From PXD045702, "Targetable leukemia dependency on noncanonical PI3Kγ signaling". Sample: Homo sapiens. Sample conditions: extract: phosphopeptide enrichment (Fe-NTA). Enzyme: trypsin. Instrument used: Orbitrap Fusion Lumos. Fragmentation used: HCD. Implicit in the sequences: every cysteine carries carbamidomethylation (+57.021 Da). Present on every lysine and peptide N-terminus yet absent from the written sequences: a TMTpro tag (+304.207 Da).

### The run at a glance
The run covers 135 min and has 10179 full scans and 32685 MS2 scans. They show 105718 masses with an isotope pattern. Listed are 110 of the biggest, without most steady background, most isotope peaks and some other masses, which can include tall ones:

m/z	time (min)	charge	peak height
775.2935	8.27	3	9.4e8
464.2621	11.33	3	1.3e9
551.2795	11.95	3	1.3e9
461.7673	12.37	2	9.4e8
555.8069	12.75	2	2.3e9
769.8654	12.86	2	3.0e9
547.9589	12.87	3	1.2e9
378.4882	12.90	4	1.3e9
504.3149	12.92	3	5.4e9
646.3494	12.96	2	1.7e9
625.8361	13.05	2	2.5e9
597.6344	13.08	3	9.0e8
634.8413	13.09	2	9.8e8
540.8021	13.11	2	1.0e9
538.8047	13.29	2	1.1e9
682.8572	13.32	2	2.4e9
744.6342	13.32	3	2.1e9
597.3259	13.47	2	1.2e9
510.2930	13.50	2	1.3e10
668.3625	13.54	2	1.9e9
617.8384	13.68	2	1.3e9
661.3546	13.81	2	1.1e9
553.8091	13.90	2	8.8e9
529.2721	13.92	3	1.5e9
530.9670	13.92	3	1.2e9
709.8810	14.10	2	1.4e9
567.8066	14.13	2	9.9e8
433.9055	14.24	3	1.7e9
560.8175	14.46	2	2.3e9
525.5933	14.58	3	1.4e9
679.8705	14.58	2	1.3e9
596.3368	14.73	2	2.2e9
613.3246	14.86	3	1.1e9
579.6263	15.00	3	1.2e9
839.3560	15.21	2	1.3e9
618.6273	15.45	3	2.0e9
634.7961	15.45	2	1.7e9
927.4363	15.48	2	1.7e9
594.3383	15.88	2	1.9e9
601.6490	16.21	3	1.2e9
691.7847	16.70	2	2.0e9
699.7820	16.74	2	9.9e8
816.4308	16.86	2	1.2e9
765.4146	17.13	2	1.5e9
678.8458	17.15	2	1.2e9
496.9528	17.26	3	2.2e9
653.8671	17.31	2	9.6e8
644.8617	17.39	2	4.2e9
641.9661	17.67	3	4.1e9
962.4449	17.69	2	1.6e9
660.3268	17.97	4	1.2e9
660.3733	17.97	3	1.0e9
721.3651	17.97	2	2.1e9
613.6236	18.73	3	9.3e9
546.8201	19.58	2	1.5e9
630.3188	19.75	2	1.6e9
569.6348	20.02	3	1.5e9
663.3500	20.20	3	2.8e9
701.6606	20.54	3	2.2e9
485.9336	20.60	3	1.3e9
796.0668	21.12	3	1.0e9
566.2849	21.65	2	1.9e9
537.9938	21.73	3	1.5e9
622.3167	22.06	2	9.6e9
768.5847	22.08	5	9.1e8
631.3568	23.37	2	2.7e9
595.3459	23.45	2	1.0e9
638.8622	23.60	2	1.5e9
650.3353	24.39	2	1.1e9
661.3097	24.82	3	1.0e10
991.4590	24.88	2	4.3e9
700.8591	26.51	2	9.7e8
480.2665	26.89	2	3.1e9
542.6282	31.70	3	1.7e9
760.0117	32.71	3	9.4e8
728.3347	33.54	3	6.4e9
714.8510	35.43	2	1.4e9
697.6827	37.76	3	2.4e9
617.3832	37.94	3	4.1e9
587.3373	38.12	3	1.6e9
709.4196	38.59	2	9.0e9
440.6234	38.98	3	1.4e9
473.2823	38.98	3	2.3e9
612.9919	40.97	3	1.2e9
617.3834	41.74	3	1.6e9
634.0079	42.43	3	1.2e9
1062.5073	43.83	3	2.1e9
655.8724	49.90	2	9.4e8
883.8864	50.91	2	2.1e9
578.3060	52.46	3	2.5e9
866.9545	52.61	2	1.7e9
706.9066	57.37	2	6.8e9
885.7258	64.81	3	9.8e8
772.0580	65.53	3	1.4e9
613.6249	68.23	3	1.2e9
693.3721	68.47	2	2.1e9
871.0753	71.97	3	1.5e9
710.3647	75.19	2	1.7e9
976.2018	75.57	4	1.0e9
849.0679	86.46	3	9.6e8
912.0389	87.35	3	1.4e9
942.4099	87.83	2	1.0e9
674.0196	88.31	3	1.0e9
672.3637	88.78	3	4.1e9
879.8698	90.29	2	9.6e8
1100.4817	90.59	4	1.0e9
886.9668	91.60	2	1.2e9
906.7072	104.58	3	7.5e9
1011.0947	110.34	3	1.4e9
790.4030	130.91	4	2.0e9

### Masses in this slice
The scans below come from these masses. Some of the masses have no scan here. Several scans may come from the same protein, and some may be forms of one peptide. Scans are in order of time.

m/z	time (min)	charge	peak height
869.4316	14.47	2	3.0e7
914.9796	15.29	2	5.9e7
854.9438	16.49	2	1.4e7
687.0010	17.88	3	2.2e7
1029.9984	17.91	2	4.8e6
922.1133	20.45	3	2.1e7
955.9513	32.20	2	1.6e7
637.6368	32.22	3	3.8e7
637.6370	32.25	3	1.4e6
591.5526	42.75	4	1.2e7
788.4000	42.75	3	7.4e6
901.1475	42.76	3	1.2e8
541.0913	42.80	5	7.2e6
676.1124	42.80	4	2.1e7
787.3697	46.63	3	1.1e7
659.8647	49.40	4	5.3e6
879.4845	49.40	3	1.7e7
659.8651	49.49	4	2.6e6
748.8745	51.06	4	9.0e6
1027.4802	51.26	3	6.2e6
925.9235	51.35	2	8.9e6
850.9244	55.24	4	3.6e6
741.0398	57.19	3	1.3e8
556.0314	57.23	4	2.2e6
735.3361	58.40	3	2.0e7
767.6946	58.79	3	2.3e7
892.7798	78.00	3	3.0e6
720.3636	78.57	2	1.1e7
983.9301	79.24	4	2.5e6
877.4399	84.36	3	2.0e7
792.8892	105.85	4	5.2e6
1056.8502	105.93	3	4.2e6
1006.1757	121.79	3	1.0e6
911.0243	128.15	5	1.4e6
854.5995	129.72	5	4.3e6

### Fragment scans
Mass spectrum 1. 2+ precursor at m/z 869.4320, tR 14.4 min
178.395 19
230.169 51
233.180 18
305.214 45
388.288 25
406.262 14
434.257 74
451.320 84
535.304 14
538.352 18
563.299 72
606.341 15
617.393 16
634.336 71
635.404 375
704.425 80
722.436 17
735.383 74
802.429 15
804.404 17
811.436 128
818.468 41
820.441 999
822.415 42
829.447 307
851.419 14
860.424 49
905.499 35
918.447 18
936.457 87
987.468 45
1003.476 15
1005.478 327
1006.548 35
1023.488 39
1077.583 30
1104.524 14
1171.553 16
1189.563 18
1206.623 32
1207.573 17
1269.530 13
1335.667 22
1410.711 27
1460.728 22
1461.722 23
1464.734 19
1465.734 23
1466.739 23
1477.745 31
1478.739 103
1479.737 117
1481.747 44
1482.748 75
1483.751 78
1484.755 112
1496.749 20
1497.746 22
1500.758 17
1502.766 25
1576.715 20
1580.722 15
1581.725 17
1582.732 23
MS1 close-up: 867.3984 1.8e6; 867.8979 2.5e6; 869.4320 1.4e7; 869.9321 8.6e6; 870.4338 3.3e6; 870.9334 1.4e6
Fragment ions: 451.320 y1 | 538.352 y2 | 635.404 y3 | 1003.476 y6 | 1104.524 y7 | 434.257 b1 | 563.299 b2 | 634.336 b3 | 735.383 b4 | 822.415 b5 | 936.457 b6 | 617.393 y3-18 | 704.425 y4-98 | 818.468 y5-98 | 905.499 y6-98 | 1006.548 y7-98 | 1077.583 y8-98 | 1206.623 y9-98 | 804.404 b5-18 | 918.447 b6-18 | 1005.478 b7-98 | 1189.563 b9-98 | 1269.530 b9-18 | 406.262 a1 | 535.304 a2 | 606.341 a3 | 820.441 prec-98(2+) | 860.424 prec-18(2+) | 305.214 whole tag
Potential peptides:
1. EEATSNS(ph)PSK (confidence 99%)

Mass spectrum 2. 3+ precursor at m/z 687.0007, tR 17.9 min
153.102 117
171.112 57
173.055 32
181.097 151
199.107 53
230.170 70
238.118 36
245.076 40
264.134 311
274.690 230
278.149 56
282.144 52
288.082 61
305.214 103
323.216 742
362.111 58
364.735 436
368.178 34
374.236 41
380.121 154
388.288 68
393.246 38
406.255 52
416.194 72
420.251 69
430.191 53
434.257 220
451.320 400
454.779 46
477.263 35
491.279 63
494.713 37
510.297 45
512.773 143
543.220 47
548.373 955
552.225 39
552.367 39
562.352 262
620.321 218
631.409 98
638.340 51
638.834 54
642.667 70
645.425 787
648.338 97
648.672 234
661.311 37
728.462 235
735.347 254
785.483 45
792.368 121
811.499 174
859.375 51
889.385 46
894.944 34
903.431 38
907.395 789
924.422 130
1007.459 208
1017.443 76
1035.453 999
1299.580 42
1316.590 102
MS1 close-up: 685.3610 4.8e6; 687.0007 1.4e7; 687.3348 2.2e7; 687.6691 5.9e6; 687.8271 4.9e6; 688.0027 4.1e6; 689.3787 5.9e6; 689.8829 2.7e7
Fragment ions: 451.320 y1 | 548.373 y2 | 274.690 y2(2+) | 645.425 y3 | 323.216 y3(2+) | 512.773 y6(2+) | 434.257 b1 | 491.279 b2 | 620.321 b3 | 735.347 b4 | 792.368 b5 | 907.395 b6 | 1035.453 b7 | 728.462 y4-98 | 364.735 y4-98(2+) | 889.385 b6-18 | 1017.443 b7-18 | 1316.590 b10-98 | 1007.459 a7 | 171.112 int(PT-28) | 173.055 int(DG) | 181.097 int(PT-18) | 199.107 int(PT) | 245.076 int(ED) | 288.082 int(DGD) | 362.111 int(PTT(ph)-18) | 380.121 int(PTT(ph)) | 305.214 whole tag
Potential peptides:
1. EGEDGDQPTT(ph)PPK (confidence 98%)

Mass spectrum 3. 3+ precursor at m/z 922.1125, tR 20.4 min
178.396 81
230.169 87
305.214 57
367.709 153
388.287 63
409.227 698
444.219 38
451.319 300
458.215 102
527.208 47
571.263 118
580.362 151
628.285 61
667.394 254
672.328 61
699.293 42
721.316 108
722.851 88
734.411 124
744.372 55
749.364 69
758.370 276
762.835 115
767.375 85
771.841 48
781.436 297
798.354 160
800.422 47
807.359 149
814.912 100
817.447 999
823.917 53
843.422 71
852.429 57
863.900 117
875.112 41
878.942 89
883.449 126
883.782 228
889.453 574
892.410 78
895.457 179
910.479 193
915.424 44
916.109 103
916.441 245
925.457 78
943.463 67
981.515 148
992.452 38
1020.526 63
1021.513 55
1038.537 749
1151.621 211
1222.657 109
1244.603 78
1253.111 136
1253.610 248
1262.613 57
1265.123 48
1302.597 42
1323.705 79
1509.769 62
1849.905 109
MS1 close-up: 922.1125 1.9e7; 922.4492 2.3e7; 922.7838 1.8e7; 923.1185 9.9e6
Fragment ions: 451.319 y1 | 580.362 y2 | 667.394 y3 | 781.436 y4 | 910.479 y5 | 981.515 y6 | 1038.537 y7 | 1151.621 y8 | 1222.657 y9 | 1323.705 y10 | 1509.769 y12 | 1849.905 y15 | 925.457 y15(2+) | 734.411 b4 | 367.709 b4(2+) | 915.424 b5 | 458.215 b5(2+) | 571.263 b7(2+) | 628.285 b8(2+) | 721.316 b10(2+) | 771.841 b11(2+) | 807.359 b12(2+) | 863.900 b13(2+) | 892.410 b14(2+) | 992.452 b16(2+) | 1020.526 y7-18 | 1021.513 y7-17 | 817.447 b5-98 | 409.227 b5-98(2+) | 672.328 b10-98(2+) | 722.851 b11-98(2+) | 762.835 b11-18(2+) | 758.370 b12-98(2+) | 798.354 b12-18(2+) | 814.912 b13-98(2+) | 843.422 b14-98(2+) | 878.942 b15-98(2+) | 943.463 b16-98(2+) | 889.453 prec-98(3+) | 916.109 prec-18(3+) | 916.441 prec-17(3+) | 527.208 int(PENGE) | 305.214 whole tag
Potential peptides:
1. TGRDT(ph)PENGETAIGAENSEK (confidence 99%)

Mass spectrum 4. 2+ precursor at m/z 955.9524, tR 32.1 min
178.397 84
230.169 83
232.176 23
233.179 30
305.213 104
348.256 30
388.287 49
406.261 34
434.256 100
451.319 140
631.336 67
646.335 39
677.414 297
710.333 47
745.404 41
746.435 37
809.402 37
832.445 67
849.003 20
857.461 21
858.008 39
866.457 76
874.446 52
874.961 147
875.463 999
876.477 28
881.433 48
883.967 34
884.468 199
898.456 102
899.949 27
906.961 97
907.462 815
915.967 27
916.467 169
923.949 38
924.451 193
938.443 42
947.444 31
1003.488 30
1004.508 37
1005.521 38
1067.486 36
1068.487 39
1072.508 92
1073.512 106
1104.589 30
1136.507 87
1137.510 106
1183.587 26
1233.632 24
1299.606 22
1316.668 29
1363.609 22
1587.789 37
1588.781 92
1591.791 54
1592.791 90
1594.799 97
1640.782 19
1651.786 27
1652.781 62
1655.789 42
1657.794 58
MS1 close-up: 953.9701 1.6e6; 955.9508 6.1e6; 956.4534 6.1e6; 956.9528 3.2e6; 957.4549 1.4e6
Fragment ions: 451.319 y1 | 677.414 y3 | 434.256 b1 | 710.333 b3 | 809.402 b4 | 938.443 b5 | 1067.486 b6 | 746.435 y4-98 | 646.335 b3-64 | 745.404 b4-64 | 874.446 b5-64 | 1003.488 b6-64 | 1136.507 b7-98 | 406.261 a1 | 906.961 prec-98(2+) | 923.949 prec-64(2+) | 947.444 prec-17(2+) | 305.213 whole tag | 1068.487 b6 M+1 | 1137.510 b7-98 M+1
Potential peptides:
1. EM(ox)EVEES(ph)PEK (confidence 99%)

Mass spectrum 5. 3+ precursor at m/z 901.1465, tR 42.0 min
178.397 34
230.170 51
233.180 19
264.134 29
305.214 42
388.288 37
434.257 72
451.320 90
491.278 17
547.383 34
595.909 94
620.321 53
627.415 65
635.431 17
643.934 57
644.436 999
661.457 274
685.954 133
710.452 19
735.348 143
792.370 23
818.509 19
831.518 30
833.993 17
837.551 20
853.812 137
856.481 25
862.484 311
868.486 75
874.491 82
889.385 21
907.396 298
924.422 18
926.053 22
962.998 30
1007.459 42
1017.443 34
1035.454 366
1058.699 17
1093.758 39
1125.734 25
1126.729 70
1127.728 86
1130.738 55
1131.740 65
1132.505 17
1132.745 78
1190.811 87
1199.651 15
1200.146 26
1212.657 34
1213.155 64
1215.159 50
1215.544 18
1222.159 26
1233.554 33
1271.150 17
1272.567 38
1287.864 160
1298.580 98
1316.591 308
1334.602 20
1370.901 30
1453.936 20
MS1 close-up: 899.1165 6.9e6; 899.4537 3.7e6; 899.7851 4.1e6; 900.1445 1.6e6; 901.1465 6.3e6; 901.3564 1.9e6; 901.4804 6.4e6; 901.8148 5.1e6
Relative to scan 2, the neutral mass is about 642.44 Da heavier. The peaks in common include that scan's b1, b2, b3, b4, b5, b6, b7 and y1. Shifted by that mass, divided by the ion's charge: that scan's y2 to 1190.811 (y5 here), y2(2+) to 595.909 (y5(2+) here), y3 to 1287.864 (y6 here), y3(2+) to 644.436 (y6(2+) here), y6(2+) to 833.993 (y9(2+) here).
Fragment ions: 451.320 y1 | 661.457 y3 | 1093.758 y4 | 547.383 y4(2+) | 1190.811 y5 | 595.909 y5(2+) | 1287.864 y6 | 644.436 y6(2+) | 833.993 y9(2+) | 434.257 b1 | 491.278 b2 | 620.321 b3 | 735.348 b4 | 792.370 b5 | 907.396 b6 | 1035.454 b7 | 1132.505 b8 | 1233.554 b9 | 1370.901 y7-98 | 685.954 y7-98(2+) | 889.385 b6-18 | 1017.443 b7-18 | 1215.544 b9-18 | 1316.591 b10-98 | 1007.459 a7 | 868.486 prec-98(3+) | 627.415 int(PPK) | 837.551 int(PPKPL) | 305.214 whole tag
Potential peptides:
1. EGEDGDQPTT(ph)PPKPLK (confidence 99%)

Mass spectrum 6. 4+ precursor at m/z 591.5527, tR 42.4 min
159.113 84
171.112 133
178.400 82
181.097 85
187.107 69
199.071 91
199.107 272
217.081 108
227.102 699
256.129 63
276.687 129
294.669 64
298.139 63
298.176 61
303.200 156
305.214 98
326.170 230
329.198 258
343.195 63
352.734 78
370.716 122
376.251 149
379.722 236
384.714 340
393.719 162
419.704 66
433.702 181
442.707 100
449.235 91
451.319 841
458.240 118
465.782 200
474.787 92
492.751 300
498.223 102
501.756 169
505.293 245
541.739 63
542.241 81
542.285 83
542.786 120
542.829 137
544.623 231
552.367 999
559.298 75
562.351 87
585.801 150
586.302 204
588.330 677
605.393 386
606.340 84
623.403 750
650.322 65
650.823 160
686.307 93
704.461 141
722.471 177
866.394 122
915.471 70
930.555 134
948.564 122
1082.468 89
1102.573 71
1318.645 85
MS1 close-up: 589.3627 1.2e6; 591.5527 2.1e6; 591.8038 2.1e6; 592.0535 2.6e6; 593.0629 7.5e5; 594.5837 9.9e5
Fragment ions: 451.319 y1 | 552.367 y2 | 276.687 y2(2+) | 623.403 y3 | 722.471 y4 | 948.564 y6 | 474.787 y6(2+) | 376.251 b1 | 505.293 b2 | 686.307 b3 | 605.393 y3-18 | 303.200 y3-18(2+) | 704.461 y4-18 | 352.734 y4-18(2+) | 930.555 y6-18 | 465.782 y6-18(2+) | 588.330 b3-98 | 866.394 b5-18 | 915.471 b6-98 | 1082.468 b7-18 | 159.113 int(SV-28) | 171.112 int(VA) | 181.097 int(PT-18) | 187.107 int(SV) | 199.071 int(ES-18) | 199.107 int(PT) | 217.081 int(ES) | 227.102 int(EP) | 326.170 int(PEV) | 305.214 whole tag
Potential peptides:
1. AET(ph)PTESVSEPEVATK (confidence 99%)

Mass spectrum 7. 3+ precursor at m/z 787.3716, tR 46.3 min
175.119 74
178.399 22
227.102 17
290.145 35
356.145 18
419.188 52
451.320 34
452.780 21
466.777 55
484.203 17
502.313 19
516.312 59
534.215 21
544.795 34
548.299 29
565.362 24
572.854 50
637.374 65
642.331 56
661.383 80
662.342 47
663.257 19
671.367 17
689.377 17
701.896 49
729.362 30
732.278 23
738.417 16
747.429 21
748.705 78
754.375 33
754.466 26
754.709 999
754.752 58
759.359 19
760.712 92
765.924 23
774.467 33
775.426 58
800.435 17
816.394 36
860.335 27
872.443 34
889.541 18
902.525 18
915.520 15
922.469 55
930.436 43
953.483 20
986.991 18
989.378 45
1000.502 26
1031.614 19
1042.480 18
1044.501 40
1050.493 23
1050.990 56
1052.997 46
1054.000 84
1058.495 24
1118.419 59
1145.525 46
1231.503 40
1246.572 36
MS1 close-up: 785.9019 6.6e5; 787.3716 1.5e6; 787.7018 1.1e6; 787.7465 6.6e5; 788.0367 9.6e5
Fragment ions: 175.119 y1 | 290.145 y2 | 419.188 y3 | 534.215 y4 | 663.257 y5 | 466.777 b5(2+) | 1031.614 b6 | 516.312 b6(2+) | 572.854 b7(2+) | 637.374 b8(2+) | 701.896 b9(2+) | 765.924 b10(2+) | 732.278 y6-98 | 860.335 y7-98 | 989.378 y8-98 | 1118.419 y9-98 | 1231.503 y10-98 | 915.520 b5-17 | 800.435 b11-98(2+) | 922.469 b13-98(2+) | 986.991 b14-98(2+) | 1044.501 b15-98(2+) | 754.709 prec-98(3+)
Potential peptides:
1. RTIQEVLEEQS(ph)EDEDR (confidence 99%)

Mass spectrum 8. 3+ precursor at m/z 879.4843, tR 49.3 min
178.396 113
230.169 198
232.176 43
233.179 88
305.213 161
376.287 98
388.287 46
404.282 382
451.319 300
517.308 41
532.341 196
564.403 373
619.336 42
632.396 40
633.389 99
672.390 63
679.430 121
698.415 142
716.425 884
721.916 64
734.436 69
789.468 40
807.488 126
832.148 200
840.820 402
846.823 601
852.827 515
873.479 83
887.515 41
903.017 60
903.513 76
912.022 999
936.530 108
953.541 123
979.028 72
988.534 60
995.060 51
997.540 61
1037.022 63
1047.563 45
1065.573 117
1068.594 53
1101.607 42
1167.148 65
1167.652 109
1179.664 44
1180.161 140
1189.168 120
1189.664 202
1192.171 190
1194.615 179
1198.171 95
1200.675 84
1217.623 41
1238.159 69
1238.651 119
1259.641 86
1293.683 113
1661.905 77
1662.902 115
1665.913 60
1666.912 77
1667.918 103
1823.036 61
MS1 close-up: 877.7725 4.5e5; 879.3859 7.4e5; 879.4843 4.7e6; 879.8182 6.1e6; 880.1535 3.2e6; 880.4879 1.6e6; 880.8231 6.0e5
Fragment ions: 451.319 y1 | 564.403 y2 | 679.430 y3 | 807.488 y4 | 936.530 y5 | 1065.573 y6 | 1194.615 y7 | 1293.683 y8 | 1823.036 y10 | 912.022 y10(2+) | 404.282 b1 | 532.341 b2 | 633.389 b3 | 721.916 b7(2+) | 1037.022 b12(2+) | 1047.563 y6-18 | 903.017 y10-18(2+) | 903.513 y10-17(2+) | 953.541 y11-98(2+) | 716.425 b4-98 | 376.287 a1 | 846.823 prec-98(3+) | 873.479 prec-18(3+) | 887.515 int(PKVEE) | 305.213 whole tag
Potential peptides:
1. VQTT(ph)PKVEEEQDLK (confidence 99%)

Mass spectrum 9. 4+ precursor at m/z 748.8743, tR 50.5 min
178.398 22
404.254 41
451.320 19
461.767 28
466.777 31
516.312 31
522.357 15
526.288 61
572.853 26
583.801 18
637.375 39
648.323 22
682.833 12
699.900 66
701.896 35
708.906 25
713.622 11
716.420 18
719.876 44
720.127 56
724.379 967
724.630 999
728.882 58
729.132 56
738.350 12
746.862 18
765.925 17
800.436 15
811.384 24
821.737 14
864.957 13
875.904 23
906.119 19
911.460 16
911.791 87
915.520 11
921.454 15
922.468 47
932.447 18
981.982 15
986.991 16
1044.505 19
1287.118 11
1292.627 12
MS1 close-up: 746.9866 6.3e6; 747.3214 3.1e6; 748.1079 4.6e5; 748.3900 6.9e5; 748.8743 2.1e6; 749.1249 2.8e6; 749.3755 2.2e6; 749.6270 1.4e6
Relative to scan 7, this peptide measures about 632.38 Da heavier. The peaks in common include scan 7's b5(2+), b6(2+), b7(2+), b8(2+), b9(2+) and b10(2+).
Fragment ions: 451.320 y1 | 522.357 y2 | 404.254 y4(2+) | 461.767 y5(2+) | 526.288 y6(2+) | 583.801 y7(2+) | 648.323 y8(2+) | 466.777 b5(2+) | 516.312 b6(2+) | 572.853 b7(2+) | 637.375 b8(2+) | 701.896 b9(2+) | 765.925 b10(2+) | 682.833 y9-98(2+) | 746.862 y10-98(2+) | 811.384 y11-98(2+) | 875.904 y12-98(2+) | 932.447 y13-98(2+) | 981.982 y14-98(2+) | 915.520 b5-17 | 800.436 b11-98(2+) | 864.957 b12-98(2+) | 922.468 b13-98(2+) | 986.991 b14-98(2+) | 1044.505 b15-98(2+) | 724.379 prec-98(4+) | 724.630 prec-98(4+) M+1
Potential peptides:
1. RTIQEVLEEQS(ph)EDEDREAK (confidence 99%)

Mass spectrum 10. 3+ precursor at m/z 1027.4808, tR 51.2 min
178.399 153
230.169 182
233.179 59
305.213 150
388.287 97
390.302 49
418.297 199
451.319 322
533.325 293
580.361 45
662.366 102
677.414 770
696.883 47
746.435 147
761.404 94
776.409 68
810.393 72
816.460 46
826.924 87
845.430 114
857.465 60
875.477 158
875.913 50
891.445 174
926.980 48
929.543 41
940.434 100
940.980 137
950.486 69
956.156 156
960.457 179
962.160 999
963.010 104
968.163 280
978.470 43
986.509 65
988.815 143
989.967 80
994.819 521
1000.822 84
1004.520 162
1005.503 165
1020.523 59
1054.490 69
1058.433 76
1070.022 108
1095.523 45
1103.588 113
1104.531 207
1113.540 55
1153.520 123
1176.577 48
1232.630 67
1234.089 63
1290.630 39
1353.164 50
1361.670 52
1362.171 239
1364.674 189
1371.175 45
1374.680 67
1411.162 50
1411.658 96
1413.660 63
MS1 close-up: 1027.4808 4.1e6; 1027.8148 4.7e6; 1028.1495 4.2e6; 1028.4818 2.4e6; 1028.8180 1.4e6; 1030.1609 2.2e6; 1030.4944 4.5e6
Fragment ions: 451.319 y1 | 580.361 y2 | 677.414 y3 | 418.297 b1 | 533.325 b2 | 662.366 b3 | 776.409 b4 | 1058.433 b6 | 810.393 b8(2+) | 875.913 b9(2+) | 940.434 b10(2+) | 989.967 b11(2+) | 1054.490 b12(2+) | 746.435 y4-98 | 875.477 y5-98 | 1004.520 y6-98 | 1103.588 y7-98 | 1232.630 y8-98 | 963.010 y11-98(2+) | 1020.523 y12-98(2+) | 845.430 b5-98 | 960.457 b6-98 | 696.883 b7-98(2+) | 761.404 b8-98(2+) | 826.924 b9-98(2+) | 891.445 b10-98(2+) | 940.980 b11-98(2+) | 1005.503 b12-98(2+) | 1070.022 b13-98(2+) | 1153.520 b14-98(2+) | 390.302 a1 | 994.819 prec-98(3+) | 305.213 whole tag
Potential peptides:
1. IDENS(ph)DKEMEVEES(ph)PEK (confidence 99%)

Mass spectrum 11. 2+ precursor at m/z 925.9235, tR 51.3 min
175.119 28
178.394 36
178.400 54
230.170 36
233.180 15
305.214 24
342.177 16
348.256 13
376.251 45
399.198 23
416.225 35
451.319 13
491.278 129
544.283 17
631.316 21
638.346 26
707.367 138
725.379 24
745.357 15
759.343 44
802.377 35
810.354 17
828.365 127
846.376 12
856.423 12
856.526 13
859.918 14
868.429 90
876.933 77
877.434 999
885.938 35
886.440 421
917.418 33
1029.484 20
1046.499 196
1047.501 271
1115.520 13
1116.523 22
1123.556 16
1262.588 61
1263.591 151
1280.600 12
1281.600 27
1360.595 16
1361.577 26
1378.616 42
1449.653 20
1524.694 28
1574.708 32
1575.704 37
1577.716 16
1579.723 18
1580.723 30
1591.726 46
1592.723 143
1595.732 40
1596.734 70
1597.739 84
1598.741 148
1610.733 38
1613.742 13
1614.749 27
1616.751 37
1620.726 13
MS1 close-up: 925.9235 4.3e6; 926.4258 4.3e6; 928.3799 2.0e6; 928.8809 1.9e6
Fragment ions: 175.119 y1 | 416.225 y4 | 544.283 y5 | 631.316 y6 | 745.357 y7 | 802.377 y8 | 1046.499 y10 | 376.251 b1 | 491.278 b2 | 638.346 b3 | 342.177 y3-17 | 399.198 y4-17 | 1115.520 y11-98 | 1262.588 y12-98 | 707.367 b4-98 | 348.256 a1 | 876.933 prec-98(2+) | 305.214 whole tag
Potential peptides:
1. ADFS(ph)PFGNSQGPSR (confidence 99%)

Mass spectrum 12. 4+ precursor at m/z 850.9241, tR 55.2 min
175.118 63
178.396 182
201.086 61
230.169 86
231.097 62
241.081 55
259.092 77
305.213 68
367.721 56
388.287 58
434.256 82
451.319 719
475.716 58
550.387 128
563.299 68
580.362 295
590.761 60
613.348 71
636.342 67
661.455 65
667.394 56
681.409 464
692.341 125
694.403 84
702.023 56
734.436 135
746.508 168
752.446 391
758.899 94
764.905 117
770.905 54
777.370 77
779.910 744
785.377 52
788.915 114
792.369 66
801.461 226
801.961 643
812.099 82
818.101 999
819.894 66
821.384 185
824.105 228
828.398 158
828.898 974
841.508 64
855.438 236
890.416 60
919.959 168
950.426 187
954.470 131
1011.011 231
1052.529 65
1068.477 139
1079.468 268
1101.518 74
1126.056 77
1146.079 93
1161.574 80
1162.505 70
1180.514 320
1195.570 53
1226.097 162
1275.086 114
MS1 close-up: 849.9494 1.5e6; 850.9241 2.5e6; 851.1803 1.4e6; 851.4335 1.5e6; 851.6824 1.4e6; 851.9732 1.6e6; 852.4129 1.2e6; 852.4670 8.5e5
Fragment ions: 451.319 y1 | 580.362 y2 | 681.409 y3 | 752.446 y4 | 434.256 b1 | 563.299 b2 | 692.341 b3 | 821.384 b4 | 950.426 b5 | 1079.468 b6 | 1180.514 b7 | 855.438 b9(2+) | 919.959 b10(2+) | 1275.086 b16(2+) | 734.436 y4-18 | 367.721 y4-18(2+) | 1162.505 b7-18 | 954.470 b11-98(2+) | 1011.011 b12-98(2+) | 1101.518 b13-18(2+) | 1126.056 b14-98(2+) | 1161.574 b15-98(2+) | 1226.097 b16-98(2+) | 201.086 int(EA) | 231.097 int(ET) | 241.081 int(EE-18) | 259.092 int(EE) | 305.213 whole tag
Potential peptides:
1. EEEEEETPKES(ph)LTEAEVATEK via the M+1 peak (confidence 95%)

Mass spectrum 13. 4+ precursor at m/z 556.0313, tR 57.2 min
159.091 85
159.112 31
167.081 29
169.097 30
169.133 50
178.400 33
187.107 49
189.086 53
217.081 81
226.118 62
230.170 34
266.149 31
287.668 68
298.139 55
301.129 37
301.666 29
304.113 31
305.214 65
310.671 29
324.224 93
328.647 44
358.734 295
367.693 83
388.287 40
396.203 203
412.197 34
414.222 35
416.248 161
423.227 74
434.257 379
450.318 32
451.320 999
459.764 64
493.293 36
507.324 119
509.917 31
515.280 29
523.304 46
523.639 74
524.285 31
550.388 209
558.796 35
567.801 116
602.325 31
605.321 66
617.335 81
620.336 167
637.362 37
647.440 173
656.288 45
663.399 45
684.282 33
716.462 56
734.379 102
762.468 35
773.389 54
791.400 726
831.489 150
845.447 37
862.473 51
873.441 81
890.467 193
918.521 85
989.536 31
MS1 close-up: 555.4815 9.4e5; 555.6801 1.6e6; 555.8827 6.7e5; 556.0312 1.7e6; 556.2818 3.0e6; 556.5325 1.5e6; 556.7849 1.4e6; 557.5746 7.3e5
Fragment ions: 451.320 y1 | 550.388 y2 | 647.440 y3 | 324.224 y3(2+) | 434.257 b1 | 620.336 b2 | 734.379 b3 | 791.400 b4 | 890.467 b5 | 989.536 b6 | 716.462 y4-98 | 358.734 y4-98(2+) | 831.489 y5-98 | 416.248 y5-98(2+) | 918.521 y6-98 | 459.764 y6-98(2+) | 524.285 y7-98(2+) | 567.801 y8-98(2+) | 617.335 y9-98(2+) | 845.447 y13-98(2+) | 602.325 b2-18 | 773.389 b4-18 | 873.441 b5-17 | 862.473 a5 | 159.112 int(VS-28) | 169.097 int(VS-18) | 187.107 int(VS) | 189.086 int(SE-28) | 217.081 int(SE) | 301.129 int(WN) | 304.113 int(SES) | 159.091 imm. W | 305.214 whole tag
Potential peptides:
1. EWNGVVSESDS(ph)PVK (confidence 99%)

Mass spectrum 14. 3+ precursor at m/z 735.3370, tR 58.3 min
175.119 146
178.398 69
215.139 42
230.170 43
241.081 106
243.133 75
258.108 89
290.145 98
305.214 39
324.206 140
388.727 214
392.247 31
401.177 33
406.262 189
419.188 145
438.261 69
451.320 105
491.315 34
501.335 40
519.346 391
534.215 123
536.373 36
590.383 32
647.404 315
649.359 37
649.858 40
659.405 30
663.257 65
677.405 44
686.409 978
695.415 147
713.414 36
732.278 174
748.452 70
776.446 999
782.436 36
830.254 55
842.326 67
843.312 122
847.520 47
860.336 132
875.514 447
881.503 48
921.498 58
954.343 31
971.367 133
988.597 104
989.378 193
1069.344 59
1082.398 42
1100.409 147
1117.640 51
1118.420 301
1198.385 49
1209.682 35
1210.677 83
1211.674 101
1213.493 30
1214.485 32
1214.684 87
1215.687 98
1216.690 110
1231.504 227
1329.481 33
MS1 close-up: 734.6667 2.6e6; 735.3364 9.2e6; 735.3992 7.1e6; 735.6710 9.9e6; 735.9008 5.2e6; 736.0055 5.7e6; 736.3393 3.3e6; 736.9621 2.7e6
Compared with scan 7, this peptide measures about 156.10 Da lighter. The peaks in common include scan 7's y1, y2, y3, y4 and y5. Moved by the same mass: scan 7's b6 to 875.514 (b5 here).
Fragment ions: 175.119 y1 | 290.145 y2 | 419.188 y3 | 534.215 y4 | 663.257 y5 | 830.254 y6 | 1329.481 y10 | 406.262 b1 | 519.346 b2 | 647.404 b3 | 776.446 b4 | 875.514 b5 | 988.597 b6 | 1117.640 b7 | 401.177 y3-18 | 732.278 y6-98 | 860.336 y7-98 | 989.378 y8-98 | 1069.344 y8-18 | 1118.420 y9-98 | 1198.385 y9-18 | 1231.504 y10-98 | 501.335 b2-18 | 748.452 a4 | 847.520 a5 | 215.139 int(LE-28) | 243.133 int(LE) | 258.108 int(QE) | 305.214 whole tag
Potential peptides:
1. TIQEVLEEQS(ph)EDEDR (confidence 99%)

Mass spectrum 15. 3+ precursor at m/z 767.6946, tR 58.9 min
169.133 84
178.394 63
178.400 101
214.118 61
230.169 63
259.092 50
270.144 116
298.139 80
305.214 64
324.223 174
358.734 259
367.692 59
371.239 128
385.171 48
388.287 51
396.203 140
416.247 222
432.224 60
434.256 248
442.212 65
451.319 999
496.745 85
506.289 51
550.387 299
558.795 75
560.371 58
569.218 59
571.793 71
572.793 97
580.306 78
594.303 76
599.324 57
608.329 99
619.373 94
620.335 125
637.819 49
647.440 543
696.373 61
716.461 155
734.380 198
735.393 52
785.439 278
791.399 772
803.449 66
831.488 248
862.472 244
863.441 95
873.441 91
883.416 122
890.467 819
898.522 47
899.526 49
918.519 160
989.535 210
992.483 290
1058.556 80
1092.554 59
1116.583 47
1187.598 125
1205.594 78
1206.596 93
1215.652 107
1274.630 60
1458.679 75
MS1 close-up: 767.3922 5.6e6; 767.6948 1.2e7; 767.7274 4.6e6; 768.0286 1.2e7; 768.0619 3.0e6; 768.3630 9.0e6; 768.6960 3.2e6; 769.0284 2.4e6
Against scan 13, the neutral mass is about 79.97 Da heavier. Recurring here: that scan's b3, b4, b5, b6, y1, y2, y3 and y3(2+).
Fragment ions: 451.319 y1 | 550.387 y2 | 647.440 y3 | 324.223 y3(2+) | 434.256 b1 | 620.335 b2 | 734.380 b3 | 791.399 b4 | 890.467 b5 | 989.535 b6 | 716.461 y4-98 | 358.734 y4-98(2+) | 831.488 y5-98 | 416.247 y5-98(2+) | 918.519 y6-98 | 873.441 b5-17 | 1058.556 b7-98 | 1187.598 b8-98 | 1274.630 b9-98 | 862.472 a5 | 305.214 whole tag
Potential peptides:
1. EWNGVVS(ph)ESDS(ph)PVK (confidence 99%)

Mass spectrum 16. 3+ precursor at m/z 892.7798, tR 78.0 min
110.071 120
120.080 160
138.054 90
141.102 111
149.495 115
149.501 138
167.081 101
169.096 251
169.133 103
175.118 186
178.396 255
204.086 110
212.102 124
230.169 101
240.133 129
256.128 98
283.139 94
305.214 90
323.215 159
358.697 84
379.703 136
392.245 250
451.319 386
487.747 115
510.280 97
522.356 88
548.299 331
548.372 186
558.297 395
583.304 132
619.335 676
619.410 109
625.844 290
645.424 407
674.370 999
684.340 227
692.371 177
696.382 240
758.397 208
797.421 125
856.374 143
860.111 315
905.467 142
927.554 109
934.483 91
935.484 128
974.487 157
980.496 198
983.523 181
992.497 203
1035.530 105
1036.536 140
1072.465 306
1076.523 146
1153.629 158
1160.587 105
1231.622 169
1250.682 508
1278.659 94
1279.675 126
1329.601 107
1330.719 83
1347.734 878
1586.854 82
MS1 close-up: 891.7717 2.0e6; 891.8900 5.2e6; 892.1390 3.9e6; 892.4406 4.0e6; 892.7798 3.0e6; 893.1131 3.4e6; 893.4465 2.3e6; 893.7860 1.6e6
Fragment ions: 175.118 y1 | 696.382 y6 | 983.523 y9 | 1153.629 y11 | 1250.682 y12 | 625.844 y12(2+) | 1347.734 y13 | 674.370 y13(2+) | 1586.854 y16 | 392.245 b1 | 856.374 b5 | 1329.601 b10 | 1330.719 y13-17 | 758.397 b5-98 | 905.467 b6-98 | 992.497 b7-98 | 1072.465 b7-18 | 1160.587 b9-98 | 1231.622 b10-98 | 141.102 int(PA-28) | 169.096 int(PA) | 240.133 int(PAA) | 256.128 int(SPA) | 110.071 imm. H | 120.080 imm. F | 305.214 whole tag
Potential peptides:
1. SPS(ph)AEFSPAAPPGISSIHSPSLR (confidence 90%)
2. S(ph)PSAEFSPAAPPGISSIHSPSLR (confidence 10%)

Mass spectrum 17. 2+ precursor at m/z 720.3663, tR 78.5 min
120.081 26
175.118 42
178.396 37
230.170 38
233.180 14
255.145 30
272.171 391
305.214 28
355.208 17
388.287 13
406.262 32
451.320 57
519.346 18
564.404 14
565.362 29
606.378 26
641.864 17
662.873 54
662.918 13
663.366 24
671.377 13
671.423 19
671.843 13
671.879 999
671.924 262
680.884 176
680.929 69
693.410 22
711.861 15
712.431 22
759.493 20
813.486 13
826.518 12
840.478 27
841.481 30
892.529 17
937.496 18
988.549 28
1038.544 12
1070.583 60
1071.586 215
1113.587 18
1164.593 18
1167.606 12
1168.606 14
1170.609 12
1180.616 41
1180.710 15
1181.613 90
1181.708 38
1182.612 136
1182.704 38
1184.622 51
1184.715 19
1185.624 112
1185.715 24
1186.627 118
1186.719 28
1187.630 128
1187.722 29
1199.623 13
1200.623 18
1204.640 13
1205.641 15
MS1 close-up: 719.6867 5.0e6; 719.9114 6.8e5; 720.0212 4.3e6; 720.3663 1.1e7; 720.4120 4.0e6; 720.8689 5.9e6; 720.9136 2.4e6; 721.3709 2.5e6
Fragment ions: 175.118 y1 | 272.171 y2 | 406.262 b1 | 519.346 b2 | 606.378 b3 | 693.410 b4 | 840.478 b5 | 255.145 y2-17 | 355.208 y3-98 | 1070.583 b7-98 | 671.377 prec-98(2+) | 120.081 imm. F | 305.214 whole tag
Potential peptides:
1. TLSSFFT(ph)PR (confidence 99%)

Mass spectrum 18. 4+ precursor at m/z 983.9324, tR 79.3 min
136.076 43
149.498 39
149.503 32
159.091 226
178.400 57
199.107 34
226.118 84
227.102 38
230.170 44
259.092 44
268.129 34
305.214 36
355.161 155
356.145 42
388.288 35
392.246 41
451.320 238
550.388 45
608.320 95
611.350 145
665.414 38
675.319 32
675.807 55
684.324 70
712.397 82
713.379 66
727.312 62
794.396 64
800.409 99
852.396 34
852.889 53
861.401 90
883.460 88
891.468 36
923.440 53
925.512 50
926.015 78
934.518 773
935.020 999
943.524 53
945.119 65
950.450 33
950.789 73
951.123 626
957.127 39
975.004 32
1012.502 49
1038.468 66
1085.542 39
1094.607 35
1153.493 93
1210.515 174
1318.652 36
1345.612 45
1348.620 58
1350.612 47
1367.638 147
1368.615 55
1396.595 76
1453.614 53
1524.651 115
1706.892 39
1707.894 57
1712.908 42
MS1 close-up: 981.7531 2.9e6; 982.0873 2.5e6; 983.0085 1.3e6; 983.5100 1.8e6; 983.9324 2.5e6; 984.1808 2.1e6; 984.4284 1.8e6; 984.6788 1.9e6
Fragment ions: 451.320 y1 | 611.350 y2 | 712.397 y3 | 883.460 y5 | 1012.502 y6 | 1367.638 y9 | 684.324 y9(2+) | 861.401 y12(2+) | 392.246 b1 | 608.320 b3 | 794.396 b4 | 923.440 b5 | 1038.468 b6 | 1153.493 b7 | 1210.515 b8 | 1396.595 b9 | 1453.614 b10 | 1524.651 b11 | 1350.612 y9-17 | 675.319 y9-18(2+) | 675.807 y9-17(2+) | 852.396 y12-18(2+) | 852.889 y12-17(2+) | 355.161 int(EPQ) | 356.145 int(EPE) | 159.091 imm. W | 305.214 whole tag
Potential peptides:
1. STDWEDDGWGAWEENEPQEPEEEGNTCK (confidence 99%)

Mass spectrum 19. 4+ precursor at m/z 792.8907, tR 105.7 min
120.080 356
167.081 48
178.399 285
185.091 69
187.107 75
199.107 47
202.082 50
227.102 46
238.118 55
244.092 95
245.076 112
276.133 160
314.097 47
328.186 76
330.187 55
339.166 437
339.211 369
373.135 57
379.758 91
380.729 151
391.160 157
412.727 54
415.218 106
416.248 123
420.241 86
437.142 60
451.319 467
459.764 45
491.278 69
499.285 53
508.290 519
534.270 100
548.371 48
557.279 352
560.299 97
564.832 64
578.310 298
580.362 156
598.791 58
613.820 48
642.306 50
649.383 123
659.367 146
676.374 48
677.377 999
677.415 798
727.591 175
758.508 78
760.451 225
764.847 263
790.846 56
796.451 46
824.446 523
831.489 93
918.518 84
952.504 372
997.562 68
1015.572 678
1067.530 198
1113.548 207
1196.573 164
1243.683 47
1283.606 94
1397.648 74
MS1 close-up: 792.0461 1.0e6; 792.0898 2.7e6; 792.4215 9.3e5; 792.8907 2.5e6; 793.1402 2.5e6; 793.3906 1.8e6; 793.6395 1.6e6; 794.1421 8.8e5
Fragment ions: 451.319 y1 | 580.362 y2 | 677.415 y3 | 339.211 y3(2+) | 1113.548 y7 | 557.279 y7(2+) | 613.820 y8(2+) | 420.241 b1 | 491.278 b2 | 578.310 b3 | 677.377 b4 | 824.446 b5 | 952.504 b6 | 1067.530 b7 | 1196.573 b8 | 1283.606 b9 | 1397.648 b10 | 760.451 y4-98 | 380.729 y4-98(2+) | 831.489 y5-98 | 416.248 y5-98(2+) | 918.518 y6-98 | 459.764 y6-98(2+) | 1015.572 y7-98 | 508.290 y7-98(2+) | 564.832 y8-98(2+) | 1243.683 y9-98 | 560.299 b3-18 | 659.367 b4-18 | 649.383 a4 | 796.451 a5 | 167.081 int(PS-18) | 185.091 int(PS) | 187.107 int(SV) | 199.107 int(PE-28) | 202.082 int(SN) | 227.102 int(PE) | 244.092 int(QD) | 245.076 int(DE) | 276.133 int(FQ) | 328.186 int(VLD) | 373.135 int(QDE) | 391.160 int(FQD) | 415.218 int(SVLD) | 437.142 int(PSAT(ph)) | 120.080 imm. F
Potential peptides:
1. DASVFQDESNMSVLDIPSAT(ph)PEK (confidence 99%)

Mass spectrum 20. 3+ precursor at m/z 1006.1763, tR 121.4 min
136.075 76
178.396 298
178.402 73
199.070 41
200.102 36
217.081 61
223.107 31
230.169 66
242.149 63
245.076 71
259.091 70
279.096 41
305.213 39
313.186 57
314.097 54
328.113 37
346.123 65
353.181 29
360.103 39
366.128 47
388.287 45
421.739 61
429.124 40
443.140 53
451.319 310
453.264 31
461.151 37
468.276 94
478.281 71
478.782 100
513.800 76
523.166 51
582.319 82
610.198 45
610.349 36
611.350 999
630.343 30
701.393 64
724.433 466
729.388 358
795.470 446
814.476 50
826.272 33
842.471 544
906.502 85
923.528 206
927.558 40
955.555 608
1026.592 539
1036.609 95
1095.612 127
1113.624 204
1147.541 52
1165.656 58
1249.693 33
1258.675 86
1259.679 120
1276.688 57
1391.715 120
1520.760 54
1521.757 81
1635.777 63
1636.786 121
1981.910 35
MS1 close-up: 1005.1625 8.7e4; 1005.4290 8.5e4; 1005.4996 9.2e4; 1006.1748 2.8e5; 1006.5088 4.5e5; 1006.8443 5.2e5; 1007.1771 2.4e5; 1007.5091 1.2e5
Fragment ions: 451.319 y1 | 611.350 y2 | 724.433 y3 | 795.470 y4 | 923.528 y5 | 1036.609 y6 | 1165.656 y7 | 468.276 b1 | 582.319 b3 | 729.388 b4 | 842.471 b5 | 955.555 b6 | 1026.592 b7 | 1113.624 b8 | 1276.688 b9 | 1391.715 b10 | 1520.760 b11 | 1635.777 b12 | 906.502 y5-17 | 1095.612 b8-18 | 1258.675 b9-18 | 701.393 a4 | 814.476 a5 | 927.558 a6 | 199.070 int(SE-18) | 200.102 int(QA) | 217.081 int(SE) | 242.149 int(LQ) | 245.076 int(DE) | 259.091 int(EE) | 279.096 int(YD) | 313.186 int(LQA) | 328.113 int(SEE-18) | 346.123 int(SEE) | 360.103 int(DED) | 366.128 int(SYD) | 461.151 int(EDSE) | 523.166 int(YDED) | 136.075 imm. Y | 305.213 whole tag | 1259.679 b9-18 M+1 | 1521.757 b11 M+1 | 1636.786 b12 M+1
Potential peptides:
1. YGGFLLASYDEDSEELQAICK (confidence 99%)

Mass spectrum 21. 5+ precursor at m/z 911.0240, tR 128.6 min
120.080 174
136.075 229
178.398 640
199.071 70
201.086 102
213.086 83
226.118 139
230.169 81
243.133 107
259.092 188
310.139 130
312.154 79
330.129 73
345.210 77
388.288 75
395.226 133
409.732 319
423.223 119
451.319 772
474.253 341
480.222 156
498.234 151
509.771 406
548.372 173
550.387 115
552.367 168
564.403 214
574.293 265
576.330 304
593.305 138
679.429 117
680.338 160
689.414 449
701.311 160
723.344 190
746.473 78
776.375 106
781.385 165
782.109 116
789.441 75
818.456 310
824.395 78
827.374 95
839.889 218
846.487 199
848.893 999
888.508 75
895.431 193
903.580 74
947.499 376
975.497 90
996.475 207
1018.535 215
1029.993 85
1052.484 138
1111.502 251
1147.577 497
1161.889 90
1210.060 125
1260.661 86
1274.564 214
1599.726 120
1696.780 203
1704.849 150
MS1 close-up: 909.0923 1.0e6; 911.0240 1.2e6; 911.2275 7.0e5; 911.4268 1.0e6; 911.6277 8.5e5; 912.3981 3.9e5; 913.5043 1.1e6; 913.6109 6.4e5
Fragment ions: 480.222 y4 | 593.305 y5 | 680.338 y6 | 781.385 y7 | 895.431 y8 | 996.475 y9 | 1111.502 y10 | 1274.564 y11 | 1599.726 y14 | 1696.780 y15 | 848.893 y15(2+) | 576.330 b3 | 689.414 b4 | 818.456 b5 | 947.499 b6 | 1018.535 b7 | 1147.577 b8 | 1260.661 b9 | 1704.849 b13 | 839.889 y15-18(2+) | 1210.060 y22-98(2+) | 201.086 int(EA) | 213.086 int(DP) | 226.118 int(PQ) | 243.133 int(LE) | 259.092 int(EE) | 310.139 int(PPD) | 330.129 int(EEA) | 423.223 int(PPDL) | 701.311 int(PPDLYD) | 136.075 imm. Y
Potential peptides:
1. EAALEEAELESLDPMTPGPYT(ph)PQPPDLYDTNTSLSMSR via the M+1 peak (confidence 75%)
2. EAALEEAELESLDPMT(ph)PGPYTPQPPDLYDTNTSLSMSR via the M+1 peak (confidence 15%)

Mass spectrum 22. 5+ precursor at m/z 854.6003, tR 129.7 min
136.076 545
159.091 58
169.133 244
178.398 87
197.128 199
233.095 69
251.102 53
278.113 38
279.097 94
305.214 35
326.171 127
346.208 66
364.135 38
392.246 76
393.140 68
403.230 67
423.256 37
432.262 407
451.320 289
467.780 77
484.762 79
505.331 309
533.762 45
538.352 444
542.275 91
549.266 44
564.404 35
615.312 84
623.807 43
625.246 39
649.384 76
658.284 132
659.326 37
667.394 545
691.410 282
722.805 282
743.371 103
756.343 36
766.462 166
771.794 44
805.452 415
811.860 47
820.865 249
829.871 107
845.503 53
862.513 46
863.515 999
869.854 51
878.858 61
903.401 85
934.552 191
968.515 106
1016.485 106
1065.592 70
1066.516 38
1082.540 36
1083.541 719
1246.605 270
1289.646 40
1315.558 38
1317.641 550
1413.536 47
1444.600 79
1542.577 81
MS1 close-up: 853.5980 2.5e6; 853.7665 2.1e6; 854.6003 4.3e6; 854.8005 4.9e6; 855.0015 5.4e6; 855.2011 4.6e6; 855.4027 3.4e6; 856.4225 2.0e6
Fragment ions: 451.320 y1 | 538.352 y2 | 667.394 y3 | 766.462 y4 | 863.515 y5 | 432.262 y5(2+) | 934.552 y6 | 467.780 y6(2+) | 1065.592 y7 | 392.246 b1 | 505.331 b2 | 691.410 b3 | 805.452 b4 | 968.515 b5 | 1083.541 b6 | 1246.605 b7 | 1317.641 b8 | 649.384 y3-18 | 845.503 y5-18 | 423.256 y5-18(2+) | 1066.516 b6-17 | 1289.646 a8 | 169.133 int(PV-28) | 197.128 int(PV) | 233.095 int(TM) | 251.102 int(YD-28) | 278.113 int(NY) | 279.097 int(YD) | 326.171 int(PVE) | 364.135 int(TMM) | 393.140 int(NYD) | 549.266 int(PPPEQ) | 615.312 int(PPPPPE) | 136.076 imm. Y | 159.091 imm. W | 305.214 whole tag
Potential peptides:
1. SLWNYDYAPPPPPEQCLS(ph)DDEITMMAPVESK (confidence 55%)
2. SLWNYDYAPPPPPEQCLSDDEIT(ph)MMAPVESK (confidence 40%)

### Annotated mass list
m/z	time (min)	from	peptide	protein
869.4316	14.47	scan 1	EEATSNS(ph)PSK	TAF1 (or a close relative)
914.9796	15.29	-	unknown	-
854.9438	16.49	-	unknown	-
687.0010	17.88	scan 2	EGEDGDQPTT(ph)PPK	LIG1
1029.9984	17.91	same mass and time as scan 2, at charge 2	EGEDGDQPTT(ph)PPK	LIG1
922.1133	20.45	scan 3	TGRDT(ph)PENGETAIGAENSEK	FNBP4
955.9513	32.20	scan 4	EM(ox)EVEES(ph)PEK	FNBP4
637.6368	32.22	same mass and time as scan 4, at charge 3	EM(ox)EVEES(ph)PEK	FNBP4
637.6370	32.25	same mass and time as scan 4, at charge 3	EM(ox)EVEES(ph)PEK	FNBP4
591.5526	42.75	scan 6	AET(ph)PTESVSEPEVATK	LIG1
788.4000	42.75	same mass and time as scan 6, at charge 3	AET(ph)PTESVSEPEVATK	LIG1
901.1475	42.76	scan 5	EGEDGDQPTT(ph)PPKPLK	LIG1
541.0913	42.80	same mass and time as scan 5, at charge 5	EGEDGDQPTT(ph)PPKPLK	LIG1
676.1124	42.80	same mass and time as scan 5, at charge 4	EGEDGDQPTT(ph)PPKPLK	LIG1
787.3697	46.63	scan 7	RTIQEVLEEQS(ph)EDEDR	LIG1
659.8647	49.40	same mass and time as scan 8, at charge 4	VQTT(ph)PKVEEEQDLK	FNBP4
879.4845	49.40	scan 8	VQTT(ph)PKVEEEQDLK	FNBP4
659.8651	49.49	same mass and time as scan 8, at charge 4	VQTT(ph)PKVEEEQDLK	FNBP4
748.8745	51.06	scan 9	RTIQEVLEEQS(ph)EDEDREAK	LIG1
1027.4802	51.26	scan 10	IDENS(ph)DKEMEVEES(ph)PEK	FNBP4
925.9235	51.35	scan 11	ADFS(ph)PFGNSQGPSR	RAB3GAP2
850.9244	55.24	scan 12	EEEEEETPKES(ph)LTEAEVATEK via the M+1 peak	LIG1
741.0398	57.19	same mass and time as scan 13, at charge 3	EWNGVVSESDS(ph)PVK	LIG1
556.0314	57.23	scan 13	EWNGVVSESDS(ph)PVK	LIG1
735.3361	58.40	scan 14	TIQEVLEEQS(ph)EDEDR	LIG1
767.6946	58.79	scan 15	EWNGVVS(ph)ESDS(ph)PVK	LIG1
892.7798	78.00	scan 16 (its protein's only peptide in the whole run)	SPS(ph)AEFSPAAPPGISSIHSPSLR (site uncertain)	ZFYVE26 (rests on one peptide)
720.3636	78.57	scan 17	TLSSFFT(ph)PR	LIG1
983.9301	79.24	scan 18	STDWEDDGWGAWEENEPQEPEEEGNTCK	RAB3GAP2
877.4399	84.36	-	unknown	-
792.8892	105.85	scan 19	DASVFQDESNMSVLDIPSAT(ph)PEK	TAF1
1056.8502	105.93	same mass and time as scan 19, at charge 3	DASVFQDESNMSVLDIPSAT(ph)PEK	TAF1
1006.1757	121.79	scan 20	YGGFLLASYDEDSEELQAICK	LIG1
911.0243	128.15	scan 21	EAALEEAELESLDPMTPGPYT(ph)PQPPDLYDTNTSLSMSR via the M+1 peak (site uncertain)	TAF1
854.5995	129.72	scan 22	SLWNYDYAPPPPPEQCLS(ph)DDEITMMAPVESK (site uncertain)	TAF1

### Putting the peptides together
- Scans 1, 19, 21 and 22: 4 peptides of Transcription initiation factor TFIID subunit 1 (TAF1, P21675). These scans cover residues 311-341, 539-548 and 1644-1704 of its 1893 residues. 1 of the peptides could also come from a close relative.
- Scans 2, 5, 6, 7, 9, 12, 13, 14, 15, 17 and 20: 10 peptides of DNA ligase 1 (LIG1, P18858). These scans cover residues 41-54, 131-149, 153-189, 193-208, 227-235 and 775-795 of its 919 residues.
- Scans 3, 4, 8 and 10: 4 peptides of Formin-binding protein 4 (FNBP4, Q8N3X1). These scans cover residues 475-511 and 514-527 of its 1017 residues.
- Scans 11 and 18: 2 peptides of Rab3 GTPase-activating protein non-catalytic subunit (RAB3GAP2, Q9H2M9). These scans cover residues 41-68 and 447-460 of its 1393 residues.